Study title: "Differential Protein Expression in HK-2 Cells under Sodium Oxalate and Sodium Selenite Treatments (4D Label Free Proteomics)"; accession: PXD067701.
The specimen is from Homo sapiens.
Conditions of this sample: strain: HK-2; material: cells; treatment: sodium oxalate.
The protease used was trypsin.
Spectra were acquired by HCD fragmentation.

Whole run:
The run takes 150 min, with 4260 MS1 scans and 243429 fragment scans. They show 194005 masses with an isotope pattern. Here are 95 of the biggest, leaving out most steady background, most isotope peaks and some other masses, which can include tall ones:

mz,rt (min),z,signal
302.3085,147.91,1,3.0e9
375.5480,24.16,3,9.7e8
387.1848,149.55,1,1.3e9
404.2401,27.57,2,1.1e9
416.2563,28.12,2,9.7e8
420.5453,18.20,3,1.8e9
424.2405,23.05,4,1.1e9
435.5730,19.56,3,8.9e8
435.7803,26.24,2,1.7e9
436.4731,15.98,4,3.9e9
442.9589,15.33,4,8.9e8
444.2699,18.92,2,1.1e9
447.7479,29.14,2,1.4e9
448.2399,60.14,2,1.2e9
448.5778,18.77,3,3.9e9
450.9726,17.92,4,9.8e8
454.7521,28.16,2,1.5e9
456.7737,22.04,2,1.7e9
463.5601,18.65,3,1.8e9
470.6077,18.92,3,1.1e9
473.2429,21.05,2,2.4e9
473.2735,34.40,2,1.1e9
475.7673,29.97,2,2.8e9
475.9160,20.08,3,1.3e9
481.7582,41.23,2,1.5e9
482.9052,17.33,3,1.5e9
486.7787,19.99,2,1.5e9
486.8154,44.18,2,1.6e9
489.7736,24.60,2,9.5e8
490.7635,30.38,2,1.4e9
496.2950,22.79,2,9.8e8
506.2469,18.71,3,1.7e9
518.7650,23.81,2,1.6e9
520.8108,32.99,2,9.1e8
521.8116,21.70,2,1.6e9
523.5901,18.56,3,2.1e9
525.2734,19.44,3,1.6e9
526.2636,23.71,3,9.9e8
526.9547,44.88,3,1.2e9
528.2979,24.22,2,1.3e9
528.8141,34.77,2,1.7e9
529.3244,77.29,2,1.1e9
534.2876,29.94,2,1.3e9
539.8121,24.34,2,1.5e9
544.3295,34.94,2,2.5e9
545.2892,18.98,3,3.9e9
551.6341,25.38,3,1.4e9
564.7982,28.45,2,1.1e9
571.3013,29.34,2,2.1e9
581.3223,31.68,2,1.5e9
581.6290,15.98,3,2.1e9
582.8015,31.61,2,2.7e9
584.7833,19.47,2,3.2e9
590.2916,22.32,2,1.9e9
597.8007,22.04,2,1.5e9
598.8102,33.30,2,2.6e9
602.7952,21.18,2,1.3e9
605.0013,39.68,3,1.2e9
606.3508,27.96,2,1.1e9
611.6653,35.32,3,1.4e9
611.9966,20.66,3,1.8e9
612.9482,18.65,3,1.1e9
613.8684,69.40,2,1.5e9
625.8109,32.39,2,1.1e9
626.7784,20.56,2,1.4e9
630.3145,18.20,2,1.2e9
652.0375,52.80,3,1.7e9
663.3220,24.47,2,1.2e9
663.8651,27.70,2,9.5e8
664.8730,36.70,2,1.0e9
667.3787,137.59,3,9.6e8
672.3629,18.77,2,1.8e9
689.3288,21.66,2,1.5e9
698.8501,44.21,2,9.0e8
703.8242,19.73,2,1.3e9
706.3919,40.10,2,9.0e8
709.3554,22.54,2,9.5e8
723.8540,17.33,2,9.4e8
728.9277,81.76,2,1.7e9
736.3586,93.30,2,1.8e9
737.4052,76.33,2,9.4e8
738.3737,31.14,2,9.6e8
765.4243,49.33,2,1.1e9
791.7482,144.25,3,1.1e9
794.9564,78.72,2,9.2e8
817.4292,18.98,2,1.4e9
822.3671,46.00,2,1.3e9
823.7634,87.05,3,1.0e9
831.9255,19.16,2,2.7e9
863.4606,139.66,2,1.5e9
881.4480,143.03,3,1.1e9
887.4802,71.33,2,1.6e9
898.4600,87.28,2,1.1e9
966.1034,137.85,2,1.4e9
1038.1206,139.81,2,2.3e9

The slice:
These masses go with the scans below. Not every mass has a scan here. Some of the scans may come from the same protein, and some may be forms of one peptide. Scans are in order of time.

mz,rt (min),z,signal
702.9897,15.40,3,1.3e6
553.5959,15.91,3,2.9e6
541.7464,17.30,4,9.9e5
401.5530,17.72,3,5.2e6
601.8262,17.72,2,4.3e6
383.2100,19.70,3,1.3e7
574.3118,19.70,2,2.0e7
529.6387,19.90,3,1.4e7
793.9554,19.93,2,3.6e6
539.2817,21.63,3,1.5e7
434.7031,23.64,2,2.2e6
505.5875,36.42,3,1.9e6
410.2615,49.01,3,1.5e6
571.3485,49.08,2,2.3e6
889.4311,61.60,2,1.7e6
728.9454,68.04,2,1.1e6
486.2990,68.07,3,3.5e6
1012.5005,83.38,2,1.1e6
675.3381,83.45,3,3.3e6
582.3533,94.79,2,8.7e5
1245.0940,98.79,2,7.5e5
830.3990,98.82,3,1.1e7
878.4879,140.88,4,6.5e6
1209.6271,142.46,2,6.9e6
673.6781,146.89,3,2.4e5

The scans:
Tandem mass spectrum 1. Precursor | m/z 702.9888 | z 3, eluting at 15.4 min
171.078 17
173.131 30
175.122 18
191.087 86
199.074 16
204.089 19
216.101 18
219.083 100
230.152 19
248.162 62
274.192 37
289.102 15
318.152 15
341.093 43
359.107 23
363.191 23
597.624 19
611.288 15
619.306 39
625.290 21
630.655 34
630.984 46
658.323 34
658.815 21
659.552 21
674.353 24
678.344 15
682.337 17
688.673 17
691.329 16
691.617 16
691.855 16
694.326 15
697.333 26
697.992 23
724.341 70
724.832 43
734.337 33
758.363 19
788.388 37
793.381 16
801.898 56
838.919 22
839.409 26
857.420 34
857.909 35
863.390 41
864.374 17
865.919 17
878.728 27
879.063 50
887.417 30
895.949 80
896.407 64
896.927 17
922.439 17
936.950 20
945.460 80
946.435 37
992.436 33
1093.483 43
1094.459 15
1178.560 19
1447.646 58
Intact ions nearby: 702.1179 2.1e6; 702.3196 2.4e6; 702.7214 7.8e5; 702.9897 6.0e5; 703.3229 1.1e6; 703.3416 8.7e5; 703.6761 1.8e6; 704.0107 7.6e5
Leading candidate: ESC[Carbamidomethyl]QSTVHQQDETTIDTK
Posterior probability: 0.90
Peak labels: b2-H2O = 199.074; y2-H2O = 230.152; y2 = 248.162; b3-H2O = 359.107; y3 = 363.191; y11^2+ = 658.323; y13^2+ = 758.363; y14-NH3^2+ = 793.381; y14^2+ = 801.898; y15-NH3^2+ = 857.420; b15-NH3^2+ = 864.374; y15^2+ = 865.919; y8 = 922.439; y10 = 1178.560

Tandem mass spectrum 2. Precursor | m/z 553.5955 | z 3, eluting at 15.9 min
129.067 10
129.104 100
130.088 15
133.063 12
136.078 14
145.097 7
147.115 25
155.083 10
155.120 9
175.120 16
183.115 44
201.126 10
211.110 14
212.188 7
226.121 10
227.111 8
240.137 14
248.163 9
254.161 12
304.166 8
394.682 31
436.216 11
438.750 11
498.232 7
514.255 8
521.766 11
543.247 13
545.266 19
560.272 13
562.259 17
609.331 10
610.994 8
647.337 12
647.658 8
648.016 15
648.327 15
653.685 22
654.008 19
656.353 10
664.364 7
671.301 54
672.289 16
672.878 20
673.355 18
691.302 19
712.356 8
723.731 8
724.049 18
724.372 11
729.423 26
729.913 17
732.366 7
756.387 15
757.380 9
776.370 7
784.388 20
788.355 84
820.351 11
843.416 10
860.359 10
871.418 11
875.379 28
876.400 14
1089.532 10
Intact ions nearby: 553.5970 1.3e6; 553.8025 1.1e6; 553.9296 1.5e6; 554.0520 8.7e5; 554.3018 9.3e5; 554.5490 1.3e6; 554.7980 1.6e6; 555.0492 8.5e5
Leading candidate: RPC[Carbamidomethyl]EQISPEEEER
Posterior probability: 0.99
Peak labels: y1 = 175.120; b2 = 254.161; y2 = 304.166; y6^2+ = 394.682; b7^2+ = 436.216; b4 = 543.247; y4 = 562.259; b5 = 671.301; y5 = 691.302; b6 = 784.388; y6 = 788.355; b7 = 871.418; y7 = 875.379

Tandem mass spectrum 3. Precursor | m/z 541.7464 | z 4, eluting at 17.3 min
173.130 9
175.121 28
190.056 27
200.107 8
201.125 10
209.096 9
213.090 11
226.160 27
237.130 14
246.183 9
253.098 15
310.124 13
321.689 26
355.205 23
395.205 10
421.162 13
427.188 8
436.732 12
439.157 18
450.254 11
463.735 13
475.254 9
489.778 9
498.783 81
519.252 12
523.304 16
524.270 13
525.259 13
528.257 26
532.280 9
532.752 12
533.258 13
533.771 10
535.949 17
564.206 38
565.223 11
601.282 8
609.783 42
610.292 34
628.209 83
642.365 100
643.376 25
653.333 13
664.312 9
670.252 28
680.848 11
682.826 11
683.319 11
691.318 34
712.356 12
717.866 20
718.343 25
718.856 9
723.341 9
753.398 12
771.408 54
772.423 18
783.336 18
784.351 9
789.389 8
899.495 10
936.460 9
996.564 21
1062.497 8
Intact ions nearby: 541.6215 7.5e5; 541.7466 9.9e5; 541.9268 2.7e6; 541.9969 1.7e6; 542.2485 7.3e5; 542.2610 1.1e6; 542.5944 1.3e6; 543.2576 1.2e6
Leading candidate: DSSHNELYYEEAEHERR
Posterior probability: 0.90
Peak labels: y1 = 175.121; y7^2+ = 463.735; y8-H2O^2+ = 519.252; y8^2+ = 528.257; y9-NH3^2+ = 601.282; y9^2+ = 609.783; b6 = 670.252; y10^2+ = 691.318; b7 = 783.336

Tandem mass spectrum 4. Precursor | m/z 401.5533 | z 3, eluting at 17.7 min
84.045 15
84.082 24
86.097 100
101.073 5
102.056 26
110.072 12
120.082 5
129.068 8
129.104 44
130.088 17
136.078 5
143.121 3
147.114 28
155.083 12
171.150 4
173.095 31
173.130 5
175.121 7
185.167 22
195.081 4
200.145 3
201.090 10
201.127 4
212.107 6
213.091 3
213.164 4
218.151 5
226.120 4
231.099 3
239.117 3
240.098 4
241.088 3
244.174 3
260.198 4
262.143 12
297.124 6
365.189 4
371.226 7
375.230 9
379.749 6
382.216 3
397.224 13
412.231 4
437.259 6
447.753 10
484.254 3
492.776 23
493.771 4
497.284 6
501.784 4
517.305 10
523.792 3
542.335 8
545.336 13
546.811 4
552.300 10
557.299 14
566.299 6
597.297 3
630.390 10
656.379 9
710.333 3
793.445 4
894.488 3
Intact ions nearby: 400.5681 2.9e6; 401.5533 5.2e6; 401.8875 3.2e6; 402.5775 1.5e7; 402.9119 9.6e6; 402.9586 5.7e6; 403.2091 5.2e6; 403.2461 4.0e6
Leading candidate: AEEDKLEQIK
Posterior probability: 0.99
Peak labels: immonium E-H2O = 84.045; immonium K-NH3 = 84.082; immonium L/I = 86.097; immonium Q = 101.073; immonium E = 102.056; y1-H2O = 129.104; y1-NH3 = 130.088; y1 = 147.114; a2 = 173.095; b2 = 201.090; y2 = 260.198; y6^2+ = 379.749; y7^2+ = 437.259; y8-H2O^2+ = 492.776; y8^2+ = 501.784; y4 = 517.305; y9-H2O^2+ = 557.299; y9^2+ = 566.299; y5 = 630.390

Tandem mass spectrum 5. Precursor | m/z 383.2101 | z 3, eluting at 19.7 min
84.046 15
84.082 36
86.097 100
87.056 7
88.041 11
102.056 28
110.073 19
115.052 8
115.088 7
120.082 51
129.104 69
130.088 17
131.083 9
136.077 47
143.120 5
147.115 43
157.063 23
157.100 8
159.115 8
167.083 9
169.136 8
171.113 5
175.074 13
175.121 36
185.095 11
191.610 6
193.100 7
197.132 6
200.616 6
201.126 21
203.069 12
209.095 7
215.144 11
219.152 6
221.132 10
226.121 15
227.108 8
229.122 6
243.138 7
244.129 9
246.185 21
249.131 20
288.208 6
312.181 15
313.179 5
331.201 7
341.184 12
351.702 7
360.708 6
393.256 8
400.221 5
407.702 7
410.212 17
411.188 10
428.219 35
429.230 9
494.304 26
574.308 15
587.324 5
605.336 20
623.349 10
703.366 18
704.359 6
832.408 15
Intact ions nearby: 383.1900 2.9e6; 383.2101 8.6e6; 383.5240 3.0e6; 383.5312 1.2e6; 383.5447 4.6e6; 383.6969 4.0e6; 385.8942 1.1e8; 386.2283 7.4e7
Leading candidate: DKPSPETFVK
Posterior probability: 0.99
Peak labels: immonium E-H2O = 84.046; immonium K-NH3 = 84.082; a1 = 88.041; immonium E = 102.056; immonium F = 120.082; y1-H2O = 129.104; y1-NH3 = 130.088; y1 = 147.115; y3^2+ = 197.132; b2-H2O = 226.121; b2-NH3 = 227.108; b2 = 244.129; y2 = 246.185; y5^2+ = 312.181; b3 = 341.184; y6-H2O^2+ = 351.702; y6^2+ = 360.708; y3 = 393.256; b4-H2O = 410.212; b4-NH3 = 411.188; b4 = 428.219; y4 = 494.304; p^2+ = 574.308; y5-H2O = 605.336; y5 = 623.349

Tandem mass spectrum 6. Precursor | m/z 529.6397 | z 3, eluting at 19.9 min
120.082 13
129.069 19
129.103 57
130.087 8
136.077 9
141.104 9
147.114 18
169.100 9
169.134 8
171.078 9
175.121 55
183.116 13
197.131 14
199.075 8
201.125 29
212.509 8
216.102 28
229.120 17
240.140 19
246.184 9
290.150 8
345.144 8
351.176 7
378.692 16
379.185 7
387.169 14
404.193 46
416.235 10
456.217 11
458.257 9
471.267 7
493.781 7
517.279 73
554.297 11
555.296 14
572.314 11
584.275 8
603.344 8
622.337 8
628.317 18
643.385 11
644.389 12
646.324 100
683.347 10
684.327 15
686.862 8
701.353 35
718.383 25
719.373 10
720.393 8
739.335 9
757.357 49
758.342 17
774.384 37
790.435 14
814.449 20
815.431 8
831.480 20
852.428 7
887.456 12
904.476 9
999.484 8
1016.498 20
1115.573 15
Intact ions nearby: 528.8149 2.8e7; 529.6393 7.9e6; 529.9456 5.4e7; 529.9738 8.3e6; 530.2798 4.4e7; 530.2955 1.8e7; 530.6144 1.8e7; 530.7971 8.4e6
Against scan 5, this peptide measures about 439.29 Da heavier. Recurring here: that scan's y1, y2 and y3^2+.
Leading candidate: KPTLDKPSPETFVK
Posterior probability: 0.90
Peak labels: immonium F = 120.082; y1-H2O = 129.103; y1-NH3 = 130.087; y1 = 147.114; y3^2+ = 197.131; y2 = 246.184; y11-NH3^2+ = 622.337; y6 = 720.393; y8-NH3 = 887.456; y8 = 904.476

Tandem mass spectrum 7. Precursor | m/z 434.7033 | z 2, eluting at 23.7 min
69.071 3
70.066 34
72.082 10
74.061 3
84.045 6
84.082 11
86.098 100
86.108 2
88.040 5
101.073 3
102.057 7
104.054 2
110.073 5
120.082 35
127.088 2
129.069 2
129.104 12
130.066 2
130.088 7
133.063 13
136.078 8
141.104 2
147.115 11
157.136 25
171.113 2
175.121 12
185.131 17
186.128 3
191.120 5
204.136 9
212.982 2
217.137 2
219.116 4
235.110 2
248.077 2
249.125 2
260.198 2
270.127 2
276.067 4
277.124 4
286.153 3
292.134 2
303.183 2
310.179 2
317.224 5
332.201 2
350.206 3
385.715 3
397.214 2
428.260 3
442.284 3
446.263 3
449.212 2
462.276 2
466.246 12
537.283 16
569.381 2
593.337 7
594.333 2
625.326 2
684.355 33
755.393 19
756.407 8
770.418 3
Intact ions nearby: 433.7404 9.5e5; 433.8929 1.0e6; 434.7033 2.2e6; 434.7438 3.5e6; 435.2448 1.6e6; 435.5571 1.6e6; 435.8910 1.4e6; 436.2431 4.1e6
Leading candidate: DC[Carbamidomethyl]FELGK
Posterior probability: 0.80
Peak labels: immonium E-H2O = 84.045; immonium K-NH3 = 84.082; immonium L/I = 86.098; a1 = 88.040; immonium E = 102.057; immonium F = 120.082; y1-H2O = 129.104; y1-NH3 = 130.088; y1 = 147.115; y2 = 204.136; a2 = 248.077; b2 = 276.067; y3 = 317.224; y4-H2O = 428.260; y4 = 446.263; y5 = 593.337

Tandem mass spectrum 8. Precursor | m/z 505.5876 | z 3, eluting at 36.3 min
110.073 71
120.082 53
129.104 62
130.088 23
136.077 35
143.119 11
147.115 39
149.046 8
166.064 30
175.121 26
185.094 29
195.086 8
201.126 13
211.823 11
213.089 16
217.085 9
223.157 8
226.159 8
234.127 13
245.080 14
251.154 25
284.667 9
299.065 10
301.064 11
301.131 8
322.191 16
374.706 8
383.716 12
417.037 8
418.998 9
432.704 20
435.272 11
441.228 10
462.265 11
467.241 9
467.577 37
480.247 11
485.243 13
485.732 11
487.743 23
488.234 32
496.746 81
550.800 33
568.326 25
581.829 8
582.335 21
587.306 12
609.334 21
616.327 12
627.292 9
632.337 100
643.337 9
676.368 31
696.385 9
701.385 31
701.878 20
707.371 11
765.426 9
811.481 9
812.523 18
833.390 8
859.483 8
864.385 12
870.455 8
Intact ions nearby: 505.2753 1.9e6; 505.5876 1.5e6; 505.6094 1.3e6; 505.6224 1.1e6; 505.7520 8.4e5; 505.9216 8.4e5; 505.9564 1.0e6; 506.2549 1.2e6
Leading candidate: DPEGFVGHPVN[Deamidated]AFK
Posterior probability: 0.75
Peak labels: immonium H = 110.073; immonium F = 120.082; y1-H2O = 129.104; y1-NH3 = 130.088; y1 = 147.115; a2 = 185.094; b2 = 213.089; internal-FVGH = 441.228; y13^3+ = 467.241; y4 = 480.247; y11^2+ = 587.306; b6-H2O = 627.292; y6 = 676.368; y8 = 870.455

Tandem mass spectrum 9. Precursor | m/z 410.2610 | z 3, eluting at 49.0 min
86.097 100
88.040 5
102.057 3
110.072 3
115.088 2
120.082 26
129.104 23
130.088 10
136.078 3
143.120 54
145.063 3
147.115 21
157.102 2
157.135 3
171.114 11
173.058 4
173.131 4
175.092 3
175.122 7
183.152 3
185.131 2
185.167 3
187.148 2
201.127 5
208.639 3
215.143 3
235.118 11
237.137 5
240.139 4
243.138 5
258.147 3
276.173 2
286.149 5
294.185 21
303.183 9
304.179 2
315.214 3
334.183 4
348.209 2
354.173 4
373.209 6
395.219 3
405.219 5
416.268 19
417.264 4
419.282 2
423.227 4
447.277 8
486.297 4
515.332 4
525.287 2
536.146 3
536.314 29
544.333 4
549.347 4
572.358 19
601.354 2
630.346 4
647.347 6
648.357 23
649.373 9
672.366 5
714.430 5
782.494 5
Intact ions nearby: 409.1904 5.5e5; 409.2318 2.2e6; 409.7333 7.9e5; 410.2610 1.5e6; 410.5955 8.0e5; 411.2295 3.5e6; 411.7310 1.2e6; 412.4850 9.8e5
Leading candidate: LPHVPLGVIQR
Posterior probability: 0.99
Peak labels: immonium L/I = 86.097; immonium H = 110.072; y1 = 175.122; a2 = 183.152; y3^2+ = 208.639; y2 = 303.183; b3 = 348.209; y3 = 416.268; a4 = 419.282; b4 = 447.277; y4 = 515.332; b5 = 544.333; y5 = 572.358; internal-PHVPLG = 601.354; b7 = 714.430; y7 = 782.494

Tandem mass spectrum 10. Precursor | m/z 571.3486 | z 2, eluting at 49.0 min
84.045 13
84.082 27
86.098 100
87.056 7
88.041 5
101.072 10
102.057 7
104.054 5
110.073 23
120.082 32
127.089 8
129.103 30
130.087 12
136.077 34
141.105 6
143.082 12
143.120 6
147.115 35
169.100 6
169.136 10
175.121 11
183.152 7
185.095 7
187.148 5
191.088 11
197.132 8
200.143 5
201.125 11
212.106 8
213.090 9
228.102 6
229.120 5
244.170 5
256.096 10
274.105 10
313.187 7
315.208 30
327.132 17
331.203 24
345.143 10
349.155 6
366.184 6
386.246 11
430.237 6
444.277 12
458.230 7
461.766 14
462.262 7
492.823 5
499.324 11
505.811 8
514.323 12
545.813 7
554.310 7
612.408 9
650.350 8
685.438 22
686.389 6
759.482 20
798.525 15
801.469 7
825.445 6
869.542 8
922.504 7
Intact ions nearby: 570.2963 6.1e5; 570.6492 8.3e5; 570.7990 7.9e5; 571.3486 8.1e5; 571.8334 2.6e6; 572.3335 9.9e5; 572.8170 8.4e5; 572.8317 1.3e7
Leading candidate: NPK[Carbamyl]FILAPAK
Posterior probability: 0.85
Peak labels: immonium K-NH3 = 84.082; immonium L/I = 86.098; a1 = 87.056; immonium F = 120.082; y1-H2O = 129.103; y1-NH3 = 130.087; y1 = 147.115; y2-H2O = 200.143; y2-NH3 = 201.125; b2 = 212.106; y3 = 315.208; b3-NH3 = 366.184; y4 = 386.246; y5 = 499.324; y9-NH3^2+ = 505.811; y9^2+ = 514.323; y6 = 612.408; y7 = 759.482

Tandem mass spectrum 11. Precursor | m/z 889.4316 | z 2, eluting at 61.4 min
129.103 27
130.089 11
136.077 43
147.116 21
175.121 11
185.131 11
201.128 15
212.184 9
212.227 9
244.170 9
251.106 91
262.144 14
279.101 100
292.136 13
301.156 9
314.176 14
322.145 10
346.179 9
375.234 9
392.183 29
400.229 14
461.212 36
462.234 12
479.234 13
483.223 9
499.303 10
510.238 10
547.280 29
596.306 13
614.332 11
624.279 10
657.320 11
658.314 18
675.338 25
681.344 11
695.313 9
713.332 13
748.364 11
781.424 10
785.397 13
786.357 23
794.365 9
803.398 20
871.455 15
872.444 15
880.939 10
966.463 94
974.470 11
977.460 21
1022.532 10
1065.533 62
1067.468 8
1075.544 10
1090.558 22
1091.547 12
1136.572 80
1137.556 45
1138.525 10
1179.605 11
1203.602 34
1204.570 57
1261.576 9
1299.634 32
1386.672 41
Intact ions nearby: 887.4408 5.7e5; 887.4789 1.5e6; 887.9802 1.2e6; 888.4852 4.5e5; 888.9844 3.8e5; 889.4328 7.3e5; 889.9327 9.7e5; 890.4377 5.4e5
Leading candidate: DYLSYAVYQQGDLDK
Posterior probability: 0.99
Peak labels: y1-H2O = 129.103; y1-NH3 = 130.089; immonium Y = 136.077; y1 = 147.116; a2 = 251.106; y2 = 262.144; b2 = 279.101; internal-SYA = 322.145; b3 = 392.183; b4-H2O = 461.212; y5 = 547.280; b5-H2O = 624.279; y6-NH3 = 658.314; y6 = 675.338; b6-H2O = 695.313; y7 = 803.398; y8 = 966.463; y9 = 1065.533; y10 = 1136.572; y11 = 1299.634; y12 = 1386.672

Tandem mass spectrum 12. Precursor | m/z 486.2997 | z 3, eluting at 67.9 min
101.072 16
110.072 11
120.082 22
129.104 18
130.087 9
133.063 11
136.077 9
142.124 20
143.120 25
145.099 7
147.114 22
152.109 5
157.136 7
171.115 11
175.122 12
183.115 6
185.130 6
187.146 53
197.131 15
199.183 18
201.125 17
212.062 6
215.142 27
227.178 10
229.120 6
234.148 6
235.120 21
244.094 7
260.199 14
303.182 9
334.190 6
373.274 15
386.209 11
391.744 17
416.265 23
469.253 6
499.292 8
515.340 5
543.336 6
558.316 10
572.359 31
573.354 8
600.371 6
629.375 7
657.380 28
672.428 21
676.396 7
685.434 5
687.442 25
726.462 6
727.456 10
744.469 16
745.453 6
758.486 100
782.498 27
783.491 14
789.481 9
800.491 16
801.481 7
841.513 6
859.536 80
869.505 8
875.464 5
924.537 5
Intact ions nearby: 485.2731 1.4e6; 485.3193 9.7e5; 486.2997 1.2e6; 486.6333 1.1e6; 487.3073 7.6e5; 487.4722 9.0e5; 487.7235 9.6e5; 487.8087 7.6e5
Relative to scan 9, the neutral mass is about 228.12 Da heavier. Recurring here: scan 9's y1, y2, y3, y4, y5 and y7.
Leading candidate: EVLPHVPLGVIQR
Posterior probability: 0.99
Peak labels: immonium Q = 101.072; immonium H = 110.072; y1 = 175.122; a2 = 201.125; b2 = 229.120; y2 = 303.182; y7^2+ = 391.744; y3 = 416.265; y4 = 515.340; b5-H2O = 558.316; y5 = 572.359; b6-H2O = 657.380; y6 = 685.434; y7 = 782.498; b9-H2O = 924.537

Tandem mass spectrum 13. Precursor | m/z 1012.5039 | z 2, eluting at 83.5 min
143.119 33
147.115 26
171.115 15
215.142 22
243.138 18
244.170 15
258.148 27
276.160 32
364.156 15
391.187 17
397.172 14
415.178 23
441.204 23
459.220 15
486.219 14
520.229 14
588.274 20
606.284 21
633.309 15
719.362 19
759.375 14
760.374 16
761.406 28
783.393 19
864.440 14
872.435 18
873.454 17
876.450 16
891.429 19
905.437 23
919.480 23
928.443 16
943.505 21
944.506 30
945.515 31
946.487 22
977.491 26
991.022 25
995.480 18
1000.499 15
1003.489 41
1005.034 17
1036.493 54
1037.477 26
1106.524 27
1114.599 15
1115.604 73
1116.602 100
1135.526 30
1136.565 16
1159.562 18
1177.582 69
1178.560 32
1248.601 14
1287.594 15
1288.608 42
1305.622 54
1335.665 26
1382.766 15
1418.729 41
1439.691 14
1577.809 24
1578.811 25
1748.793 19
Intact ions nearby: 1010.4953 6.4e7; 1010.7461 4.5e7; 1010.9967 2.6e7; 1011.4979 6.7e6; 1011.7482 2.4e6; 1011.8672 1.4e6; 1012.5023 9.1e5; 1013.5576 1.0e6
Leading candidate: ELTDFLQAETDKLEDEK
Posterior probability: 0.99
Peak labels: y1 = 147.115; a2 = 215.142; b2 = 243.138; y2-H2O = 258.148; y2 = 276.160; y3 = 391.187; b4-H2O = 441.204; b4 = 459.220; y4 = 520.229; b5-H2O = 588.274; b5 = 606.284; y5 = 633.309; b6 = 719.362; y6 = 761.406; y13^2+ = 783.393; y7 = 876.450; y15^2+ = 891.429; y8 = 977.491; p-H2O^2+ = 1003.489; y9 = 1106.524; y10-H2O = 1159.562; y10 = 1177.582; y11-H2O = 1287.594; y11-NH3 = 1288.608; y11 = 1305.622; y12 = 1418.729; b15 = 1748.793

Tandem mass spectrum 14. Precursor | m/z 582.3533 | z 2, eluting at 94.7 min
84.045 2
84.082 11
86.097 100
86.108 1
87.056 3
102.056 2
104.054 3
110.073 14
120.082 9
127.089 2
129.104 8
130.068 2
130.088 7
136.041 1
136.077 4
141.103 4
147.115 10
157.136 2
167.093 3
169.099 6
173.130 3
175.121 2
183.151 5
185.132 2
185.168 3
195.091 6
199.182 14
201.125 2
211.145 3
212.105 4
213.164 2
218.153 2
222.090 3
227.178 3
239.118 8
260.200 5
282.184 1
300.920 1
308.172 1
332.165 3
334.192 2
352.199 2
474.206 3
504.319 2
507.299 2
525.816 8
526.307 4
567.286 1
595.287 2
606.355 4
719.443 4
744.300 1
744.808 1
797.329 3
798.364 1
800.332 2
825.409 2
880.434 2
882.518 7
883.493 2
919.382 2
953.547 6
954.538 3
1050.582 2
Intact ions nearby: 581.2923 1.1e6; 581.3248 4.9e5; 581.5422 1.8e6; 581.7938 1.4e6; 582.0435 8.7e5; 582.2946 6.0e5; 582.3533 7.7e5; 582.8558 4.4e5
Leading candidate: LPAYLVAAFAK
Posterior probability: 0.99
Peak labels: immonium K-NH3 = 84.082; immonium L/I = 86.097; immonium F = 120.082; y1-H2O = 129.104; y1-NH3 = 130.088; immonium Y = 136.077; internal-PA-CO = 141.103; y1 = 147.115; internal-PA = 169.099; a2 = 183.151; y2-NH3 = 201.125; b2 = 211.145; y2 = 218.153; b3 = 282.184; internal-PAY = 332.165; y5 = 507.299; y10^2+ = 525.816; y6 = 606.355; y7 = 719.443; y8 = 882.518; y9 = 953.547; y10 = 1050.582

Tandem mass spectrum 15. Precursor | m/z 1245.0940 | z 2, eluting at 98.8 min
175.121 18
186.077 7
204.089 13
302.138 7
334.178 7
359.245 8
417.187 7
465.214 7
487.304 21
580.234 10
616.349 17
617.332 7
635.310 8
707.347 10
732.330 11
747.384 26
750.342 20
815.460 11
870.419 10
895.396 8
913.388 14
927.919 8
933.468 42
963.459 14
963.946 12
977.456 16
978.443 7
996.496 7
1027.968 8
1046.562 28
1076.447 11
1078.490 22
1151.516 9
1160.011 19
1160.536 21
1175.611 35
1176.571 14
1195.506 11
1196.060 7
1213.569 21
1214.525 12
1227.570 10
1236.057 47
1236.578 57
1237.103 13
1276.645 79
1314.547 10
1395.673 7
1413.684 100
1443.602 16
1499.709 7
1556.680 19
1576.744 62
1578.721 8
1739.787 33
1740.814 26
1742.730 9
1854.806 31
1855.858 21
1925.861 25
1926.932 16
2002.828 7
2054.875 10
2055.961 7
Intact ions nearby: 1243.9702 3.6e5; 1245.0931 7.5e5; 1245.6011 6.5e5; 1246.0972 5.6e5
Leading candidate: VAYTEADYYHTELWMEQALR
Posterior probability: 0.99
Peak labels: y1 = 175.121; b3 = 334.178; y3 = 359.245; y4 = 487.304; y5 = 616.349; b6 = 635.310; y11^2+ = 707.347; b7-H2O = 732.330; y6 = 747.384; b7 = 750.342; y13^2+ = 870.419; b8-H2O = 895.396; b8 = 913.388; y14^2+ = 927.919; y7 = 933.468; y15^2+ = 963.459; y16^2+ = 1027.968; y8 = 1046.562; b9 = 1076.447; y17^2+ = 1078.490; y18-NH3^2+ = 1151.516; y18^2+ = 1160.011; y9 = 1175.611; b10-H2O = 1195.506; p-H2O^2+ = 1236.057; p-NH3^2+ = 1236.578; y10 = 1276.645; b11 = 1314.547; y11-H2O = 1395.673; y11 = 1413.684; b12 = 1443.602; b13 = 1556.680; y12 = 1576.744; y13 = 1739.787; y15 = 1925.861; b16 = 2002.828

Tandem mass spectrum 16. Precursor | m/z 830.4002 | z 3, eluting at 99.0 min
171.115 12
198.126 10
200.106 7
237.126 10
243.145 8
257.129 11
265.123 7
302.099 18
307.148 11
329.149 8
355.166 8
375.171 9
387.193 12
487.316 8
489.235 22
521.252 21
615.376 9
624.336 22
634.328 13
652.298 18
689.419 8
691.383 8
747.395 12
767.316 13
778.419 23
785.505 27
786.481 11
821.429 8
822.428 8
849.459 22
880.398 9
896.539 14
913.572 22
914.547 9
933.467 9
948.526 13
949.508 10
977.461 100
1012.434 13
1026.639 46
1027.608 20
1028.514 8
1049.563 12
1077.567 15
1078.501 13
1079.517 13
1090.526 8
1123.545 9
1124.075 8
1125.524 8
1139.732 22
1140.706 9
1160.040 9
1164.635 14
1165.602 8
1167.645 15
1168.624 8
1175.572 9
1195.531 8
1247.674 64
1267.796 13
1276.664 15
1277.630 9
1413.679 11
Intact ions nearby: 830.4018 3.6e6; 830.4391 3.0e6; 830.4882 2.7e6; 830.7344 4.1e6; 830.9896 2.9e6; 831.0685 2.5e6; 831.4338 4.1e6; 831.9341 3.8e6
Same neutral mass as scan 15, in a different charge state and at about the same time. The peaks in common include scan 15's y6, y7, y10, y11 and y17^2+.
Leading candidate: VAYTEADYYHTELWMEQALR
Posterior probability: 0.90
Peak labels: b2 = 171.115; y6 = 747.395; y7 = 933.467; y17^2+ = 1078.501; y18^2+ = 1160.040; y9 = 1175.572; y19^2+ = 1195.531; y10 = 1276.664; y11 = 1413.679

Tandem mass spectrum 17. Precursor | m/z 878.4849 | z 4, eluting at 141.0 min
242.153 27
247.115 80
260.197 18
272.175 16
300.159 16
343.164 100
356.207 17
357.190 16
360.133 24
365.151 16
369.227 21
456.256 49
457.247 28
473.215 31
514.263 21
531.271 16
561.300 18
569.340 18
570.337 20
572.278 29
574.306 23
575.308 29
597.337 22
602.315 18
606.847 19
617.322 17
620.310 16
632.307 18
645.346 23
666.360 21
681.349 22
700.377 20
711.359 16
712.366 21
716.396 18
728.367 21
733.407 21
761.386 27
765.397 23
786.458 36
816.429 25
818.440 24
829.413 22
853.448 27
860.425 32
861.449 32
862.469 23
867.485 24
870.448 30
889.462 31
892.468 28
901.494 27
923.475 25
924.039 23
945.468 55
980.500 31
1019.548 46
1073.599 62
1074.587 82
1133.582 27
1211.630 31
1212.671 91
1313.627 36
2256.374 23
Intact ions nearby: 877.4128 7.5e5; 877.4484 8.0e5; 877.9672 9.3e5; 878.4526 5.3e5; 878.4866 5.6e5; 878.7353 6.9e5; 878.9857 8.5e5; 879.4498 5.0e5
Leading candidate: unassigned

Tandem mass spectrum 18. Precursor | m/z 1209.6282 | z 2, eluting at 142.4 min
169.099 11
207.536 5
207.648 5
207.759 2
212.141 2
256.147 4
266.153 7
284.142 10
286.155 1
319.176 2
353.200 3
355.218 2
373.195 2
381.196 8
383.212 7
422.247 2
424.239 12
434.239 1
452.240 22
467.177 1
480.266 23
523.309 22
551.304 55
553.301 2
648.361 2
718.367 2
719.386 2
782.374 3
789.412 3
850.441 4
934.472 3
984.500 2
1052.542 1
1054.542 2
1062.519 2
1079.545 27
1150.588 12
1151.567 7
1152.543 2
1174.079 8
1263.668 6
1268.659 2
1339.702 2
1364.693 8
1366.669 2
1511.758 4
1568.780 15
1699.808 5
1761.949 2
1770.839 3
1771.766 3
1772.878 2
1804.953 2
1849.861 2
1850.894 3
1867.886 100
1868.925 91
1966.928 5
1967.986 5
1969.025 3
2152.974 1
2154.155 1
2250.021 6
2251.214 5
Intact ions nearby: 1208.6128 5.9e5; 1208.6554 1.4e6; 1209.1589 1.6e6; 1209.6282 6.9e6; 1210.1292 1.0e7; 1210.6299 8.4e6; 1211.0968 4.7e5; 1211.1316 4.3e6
Leading candidate: APPWVPAMGFTLAPSLGC[Carbamidomethyl]FVGSR
Posterior probability: 0.99
Peak labels: b2 = 169.099; internal-PW-CO = 256.147; b3 = 266.153; internal-PW = 284.142; y3 = 319.176; internal-PPW = 381.196; internal-PWV = 383.212; a4 = 424.239; b4 = 452.240; internal-PPWV = 480.266; a5 = 523.309; b5 = 551.304; b6 = 648.361; b7 = 719.386; y7 = 782.374; b8 = 850.441; y18^2+ = 934.472; b10 = 1054.542; y10-NH3 = 1062.519; y10 = 1079.545; y11 = 1150.588; y22^2+ = 1174.079; y12 = 1263.668; b12 = 1268.659; b13 = 1339.702; y13 = 1364.693; y14 = 1511.758; y15 = 1568.780; y16 = 1699.808; y17 = 1770.839; y18-NH3 = 1850.894; y18 = 1867.886

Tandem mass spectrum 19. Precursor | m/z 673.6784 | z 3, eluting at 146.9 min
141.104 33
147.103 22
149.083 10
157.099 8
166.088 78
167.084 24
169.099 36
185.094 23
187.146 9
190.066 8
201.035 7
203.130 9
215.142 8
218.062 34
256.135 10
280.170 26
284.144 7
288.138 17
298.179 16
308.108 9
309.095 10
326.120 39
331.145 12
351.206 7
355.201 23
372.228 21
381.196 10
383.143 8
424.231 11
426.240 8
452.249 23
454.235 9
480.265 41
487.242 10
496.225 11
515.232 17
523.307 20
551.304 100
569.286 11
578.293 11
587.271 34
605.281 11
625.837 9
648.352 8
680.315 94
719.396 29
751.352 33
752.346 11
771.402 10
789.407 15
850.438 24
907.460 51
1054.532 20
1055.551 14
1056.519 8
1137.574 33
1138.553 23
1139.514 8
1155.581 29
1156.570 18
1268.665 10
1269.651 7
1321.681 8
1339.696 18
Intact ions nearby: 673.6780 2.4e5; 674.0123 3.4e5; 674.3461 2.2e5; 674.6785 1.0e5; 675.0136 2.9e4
Against scan 18, this peptide measures about 399.23 Da lighter. Shared peaks include scan 18's b2, b5, b6, b7, b8, b10, b12 and b13. Moved by the same mass: scan 18's y7 to 383.143 (y3 here), y10 to 680.315 (y6 here), y11 to 751.352 (y7 here).
Leading candidate: APPWVPAMGFTLAPSLGC[Carbamidomethyl]F
Posterior probability: 0.99
Peak labels: a2 = 141.104; internal-PS-CO = 157.099; y1 = 166.088; internal-PS-H2O = 167.084; b2 = 169.099; internal-PS = 185.094; internal-TL-CO = 187.146; internal-GC[Carbamidomethyl]-CO = 190.066; internal-TL = 215.142; internal-GC[Carbamidomethyl] = 218.062; internal-PSL-H2O = 280.170; internal-PW = 284.144; internal-PSL = 298.179; y2-H2O = 308.108; y2 = 326.120; internal-LGC[Carbamidomethyl] = 331.145; internal-PSLG = 355.201; internal-PPW = 381.196; y3 = 383.143; internal-PPWV = 480.265; y4 = 496.225; internal-PSLGC[Carbamidomethyl] = 515.232; a5 = 523.307; b5 = 551.304; internal-PAMGFT = 605.281; b6 = 648.352; y6 = 680.315; b7 = 719.396; y7 = 751.352; b8 = 850.438; b9 = 907.460; b10 = 1054.532; b11-H2O = 1137.574; b11 = 1155.581; b12 = 1268.665; b13-H2O = 1321.681; b13 = 1339.696

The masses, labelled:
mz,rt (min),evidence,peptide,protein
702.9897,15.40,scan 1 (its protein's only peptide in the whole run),ESC[Carbamidomethyl]QSTVHQQDETTIDTK,RB1CC1 (rests on one peptide)
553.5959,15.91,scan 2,RPC[Carbamidomethyl]EQISPEEEER,FOSL1
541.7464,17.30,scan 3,DSSHNELYYEEAEHERR,VANGL1
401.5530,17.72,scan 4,AEEDKLEQIK,P4HA1
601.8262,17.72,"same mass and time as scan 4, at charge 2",AEEDKLEQIK,P4HA1
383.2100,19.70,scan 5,DKPSPETFVK,HSD17B12
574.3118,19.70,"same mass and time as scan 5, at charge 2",DKPSPETFVK,HSD17B12
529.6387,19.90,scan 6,KPTLDKPSPETFVK,HSD17B12
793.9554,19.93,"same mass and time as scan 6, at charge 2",KPTLDKPSPETFVK,HSD17B12
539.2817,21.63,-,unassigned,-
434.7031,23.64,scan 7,DC[Carbamidomethyl]FELGK (uncertain),"P4HA1, if the peptide is right"
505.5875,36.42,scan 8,DPEGFVGHPVN[Deamidated]AFK (uncertain),"P4HA1, if the peptide is right"
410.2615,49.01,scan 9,LPHVPLGVIQR,AUP1
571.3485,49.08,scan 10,NPK[Carbamyl]FILAPAK,P4HA1
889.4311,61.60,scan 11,DYLSYAVYQQGDLDK,P4HA1
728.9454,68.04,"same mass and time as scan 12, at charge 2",EVLPHVPLGVIQR,AUP1
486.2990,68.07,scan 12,EVLPHVPLGVIQR,AUP1
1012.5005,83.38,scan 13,ELTDFLQAETDKLEDEK,FOSL1
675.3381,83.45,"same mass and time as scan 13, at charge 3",ELTDFLQAETDKLEDEK,FOSL1
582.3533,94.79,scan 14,LPAYLVAAFAK,NOC4L
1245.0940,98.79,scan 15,VAYTEADYYHTELWMEQALR,P4HA1
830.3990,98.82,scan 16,VAYTEADYYHTELWMEQALR,P4HA1
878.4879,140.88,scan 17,unassigned,-
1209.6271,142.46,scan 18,APPWVPAMGFTLAPSLGC[Carbamidomethyl]FVGSR,TSPO
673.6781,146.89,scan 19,APPWVPAMGFTLAPSLGC[Carbamidomethyl]F,TSPO

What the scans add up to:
- Scans 2 and 13: 2 peptides of Fos-related antigen 1 (FOSL1, P15407). These scans cover residues 95-107 and 128-144 of its 271 residues.
- Scans 4, 10, 11, 15 and 16: 4 peptides of Prolyl 4-hydroxylase subunit alpha-1 (P4HA1, P13674). These scans cover residues 48-57, 173-192, 209-223 and 318-327 of its 534 residues. Scans 7 and 8 may belong here too.
- Scans 5 and 6: 2 peptides of Very-long-chain 3-oxoacyl-CoA reductase (HSD17B12, Q53GQ0). These scans cover residues 244-257 of its 312 residues.
- Scans 9 and 12: 2 peptides of Lipid droplet-regulating VLDL assembly factor AUP1 (AUP1, Q9Y679). These scans cover residues 306-318 of its 410 residues.
- Scans 18 and 19: 2 peptides of Translocator protein (TSPO, P30536). These scans cover residues 2-24 of its 169 residues.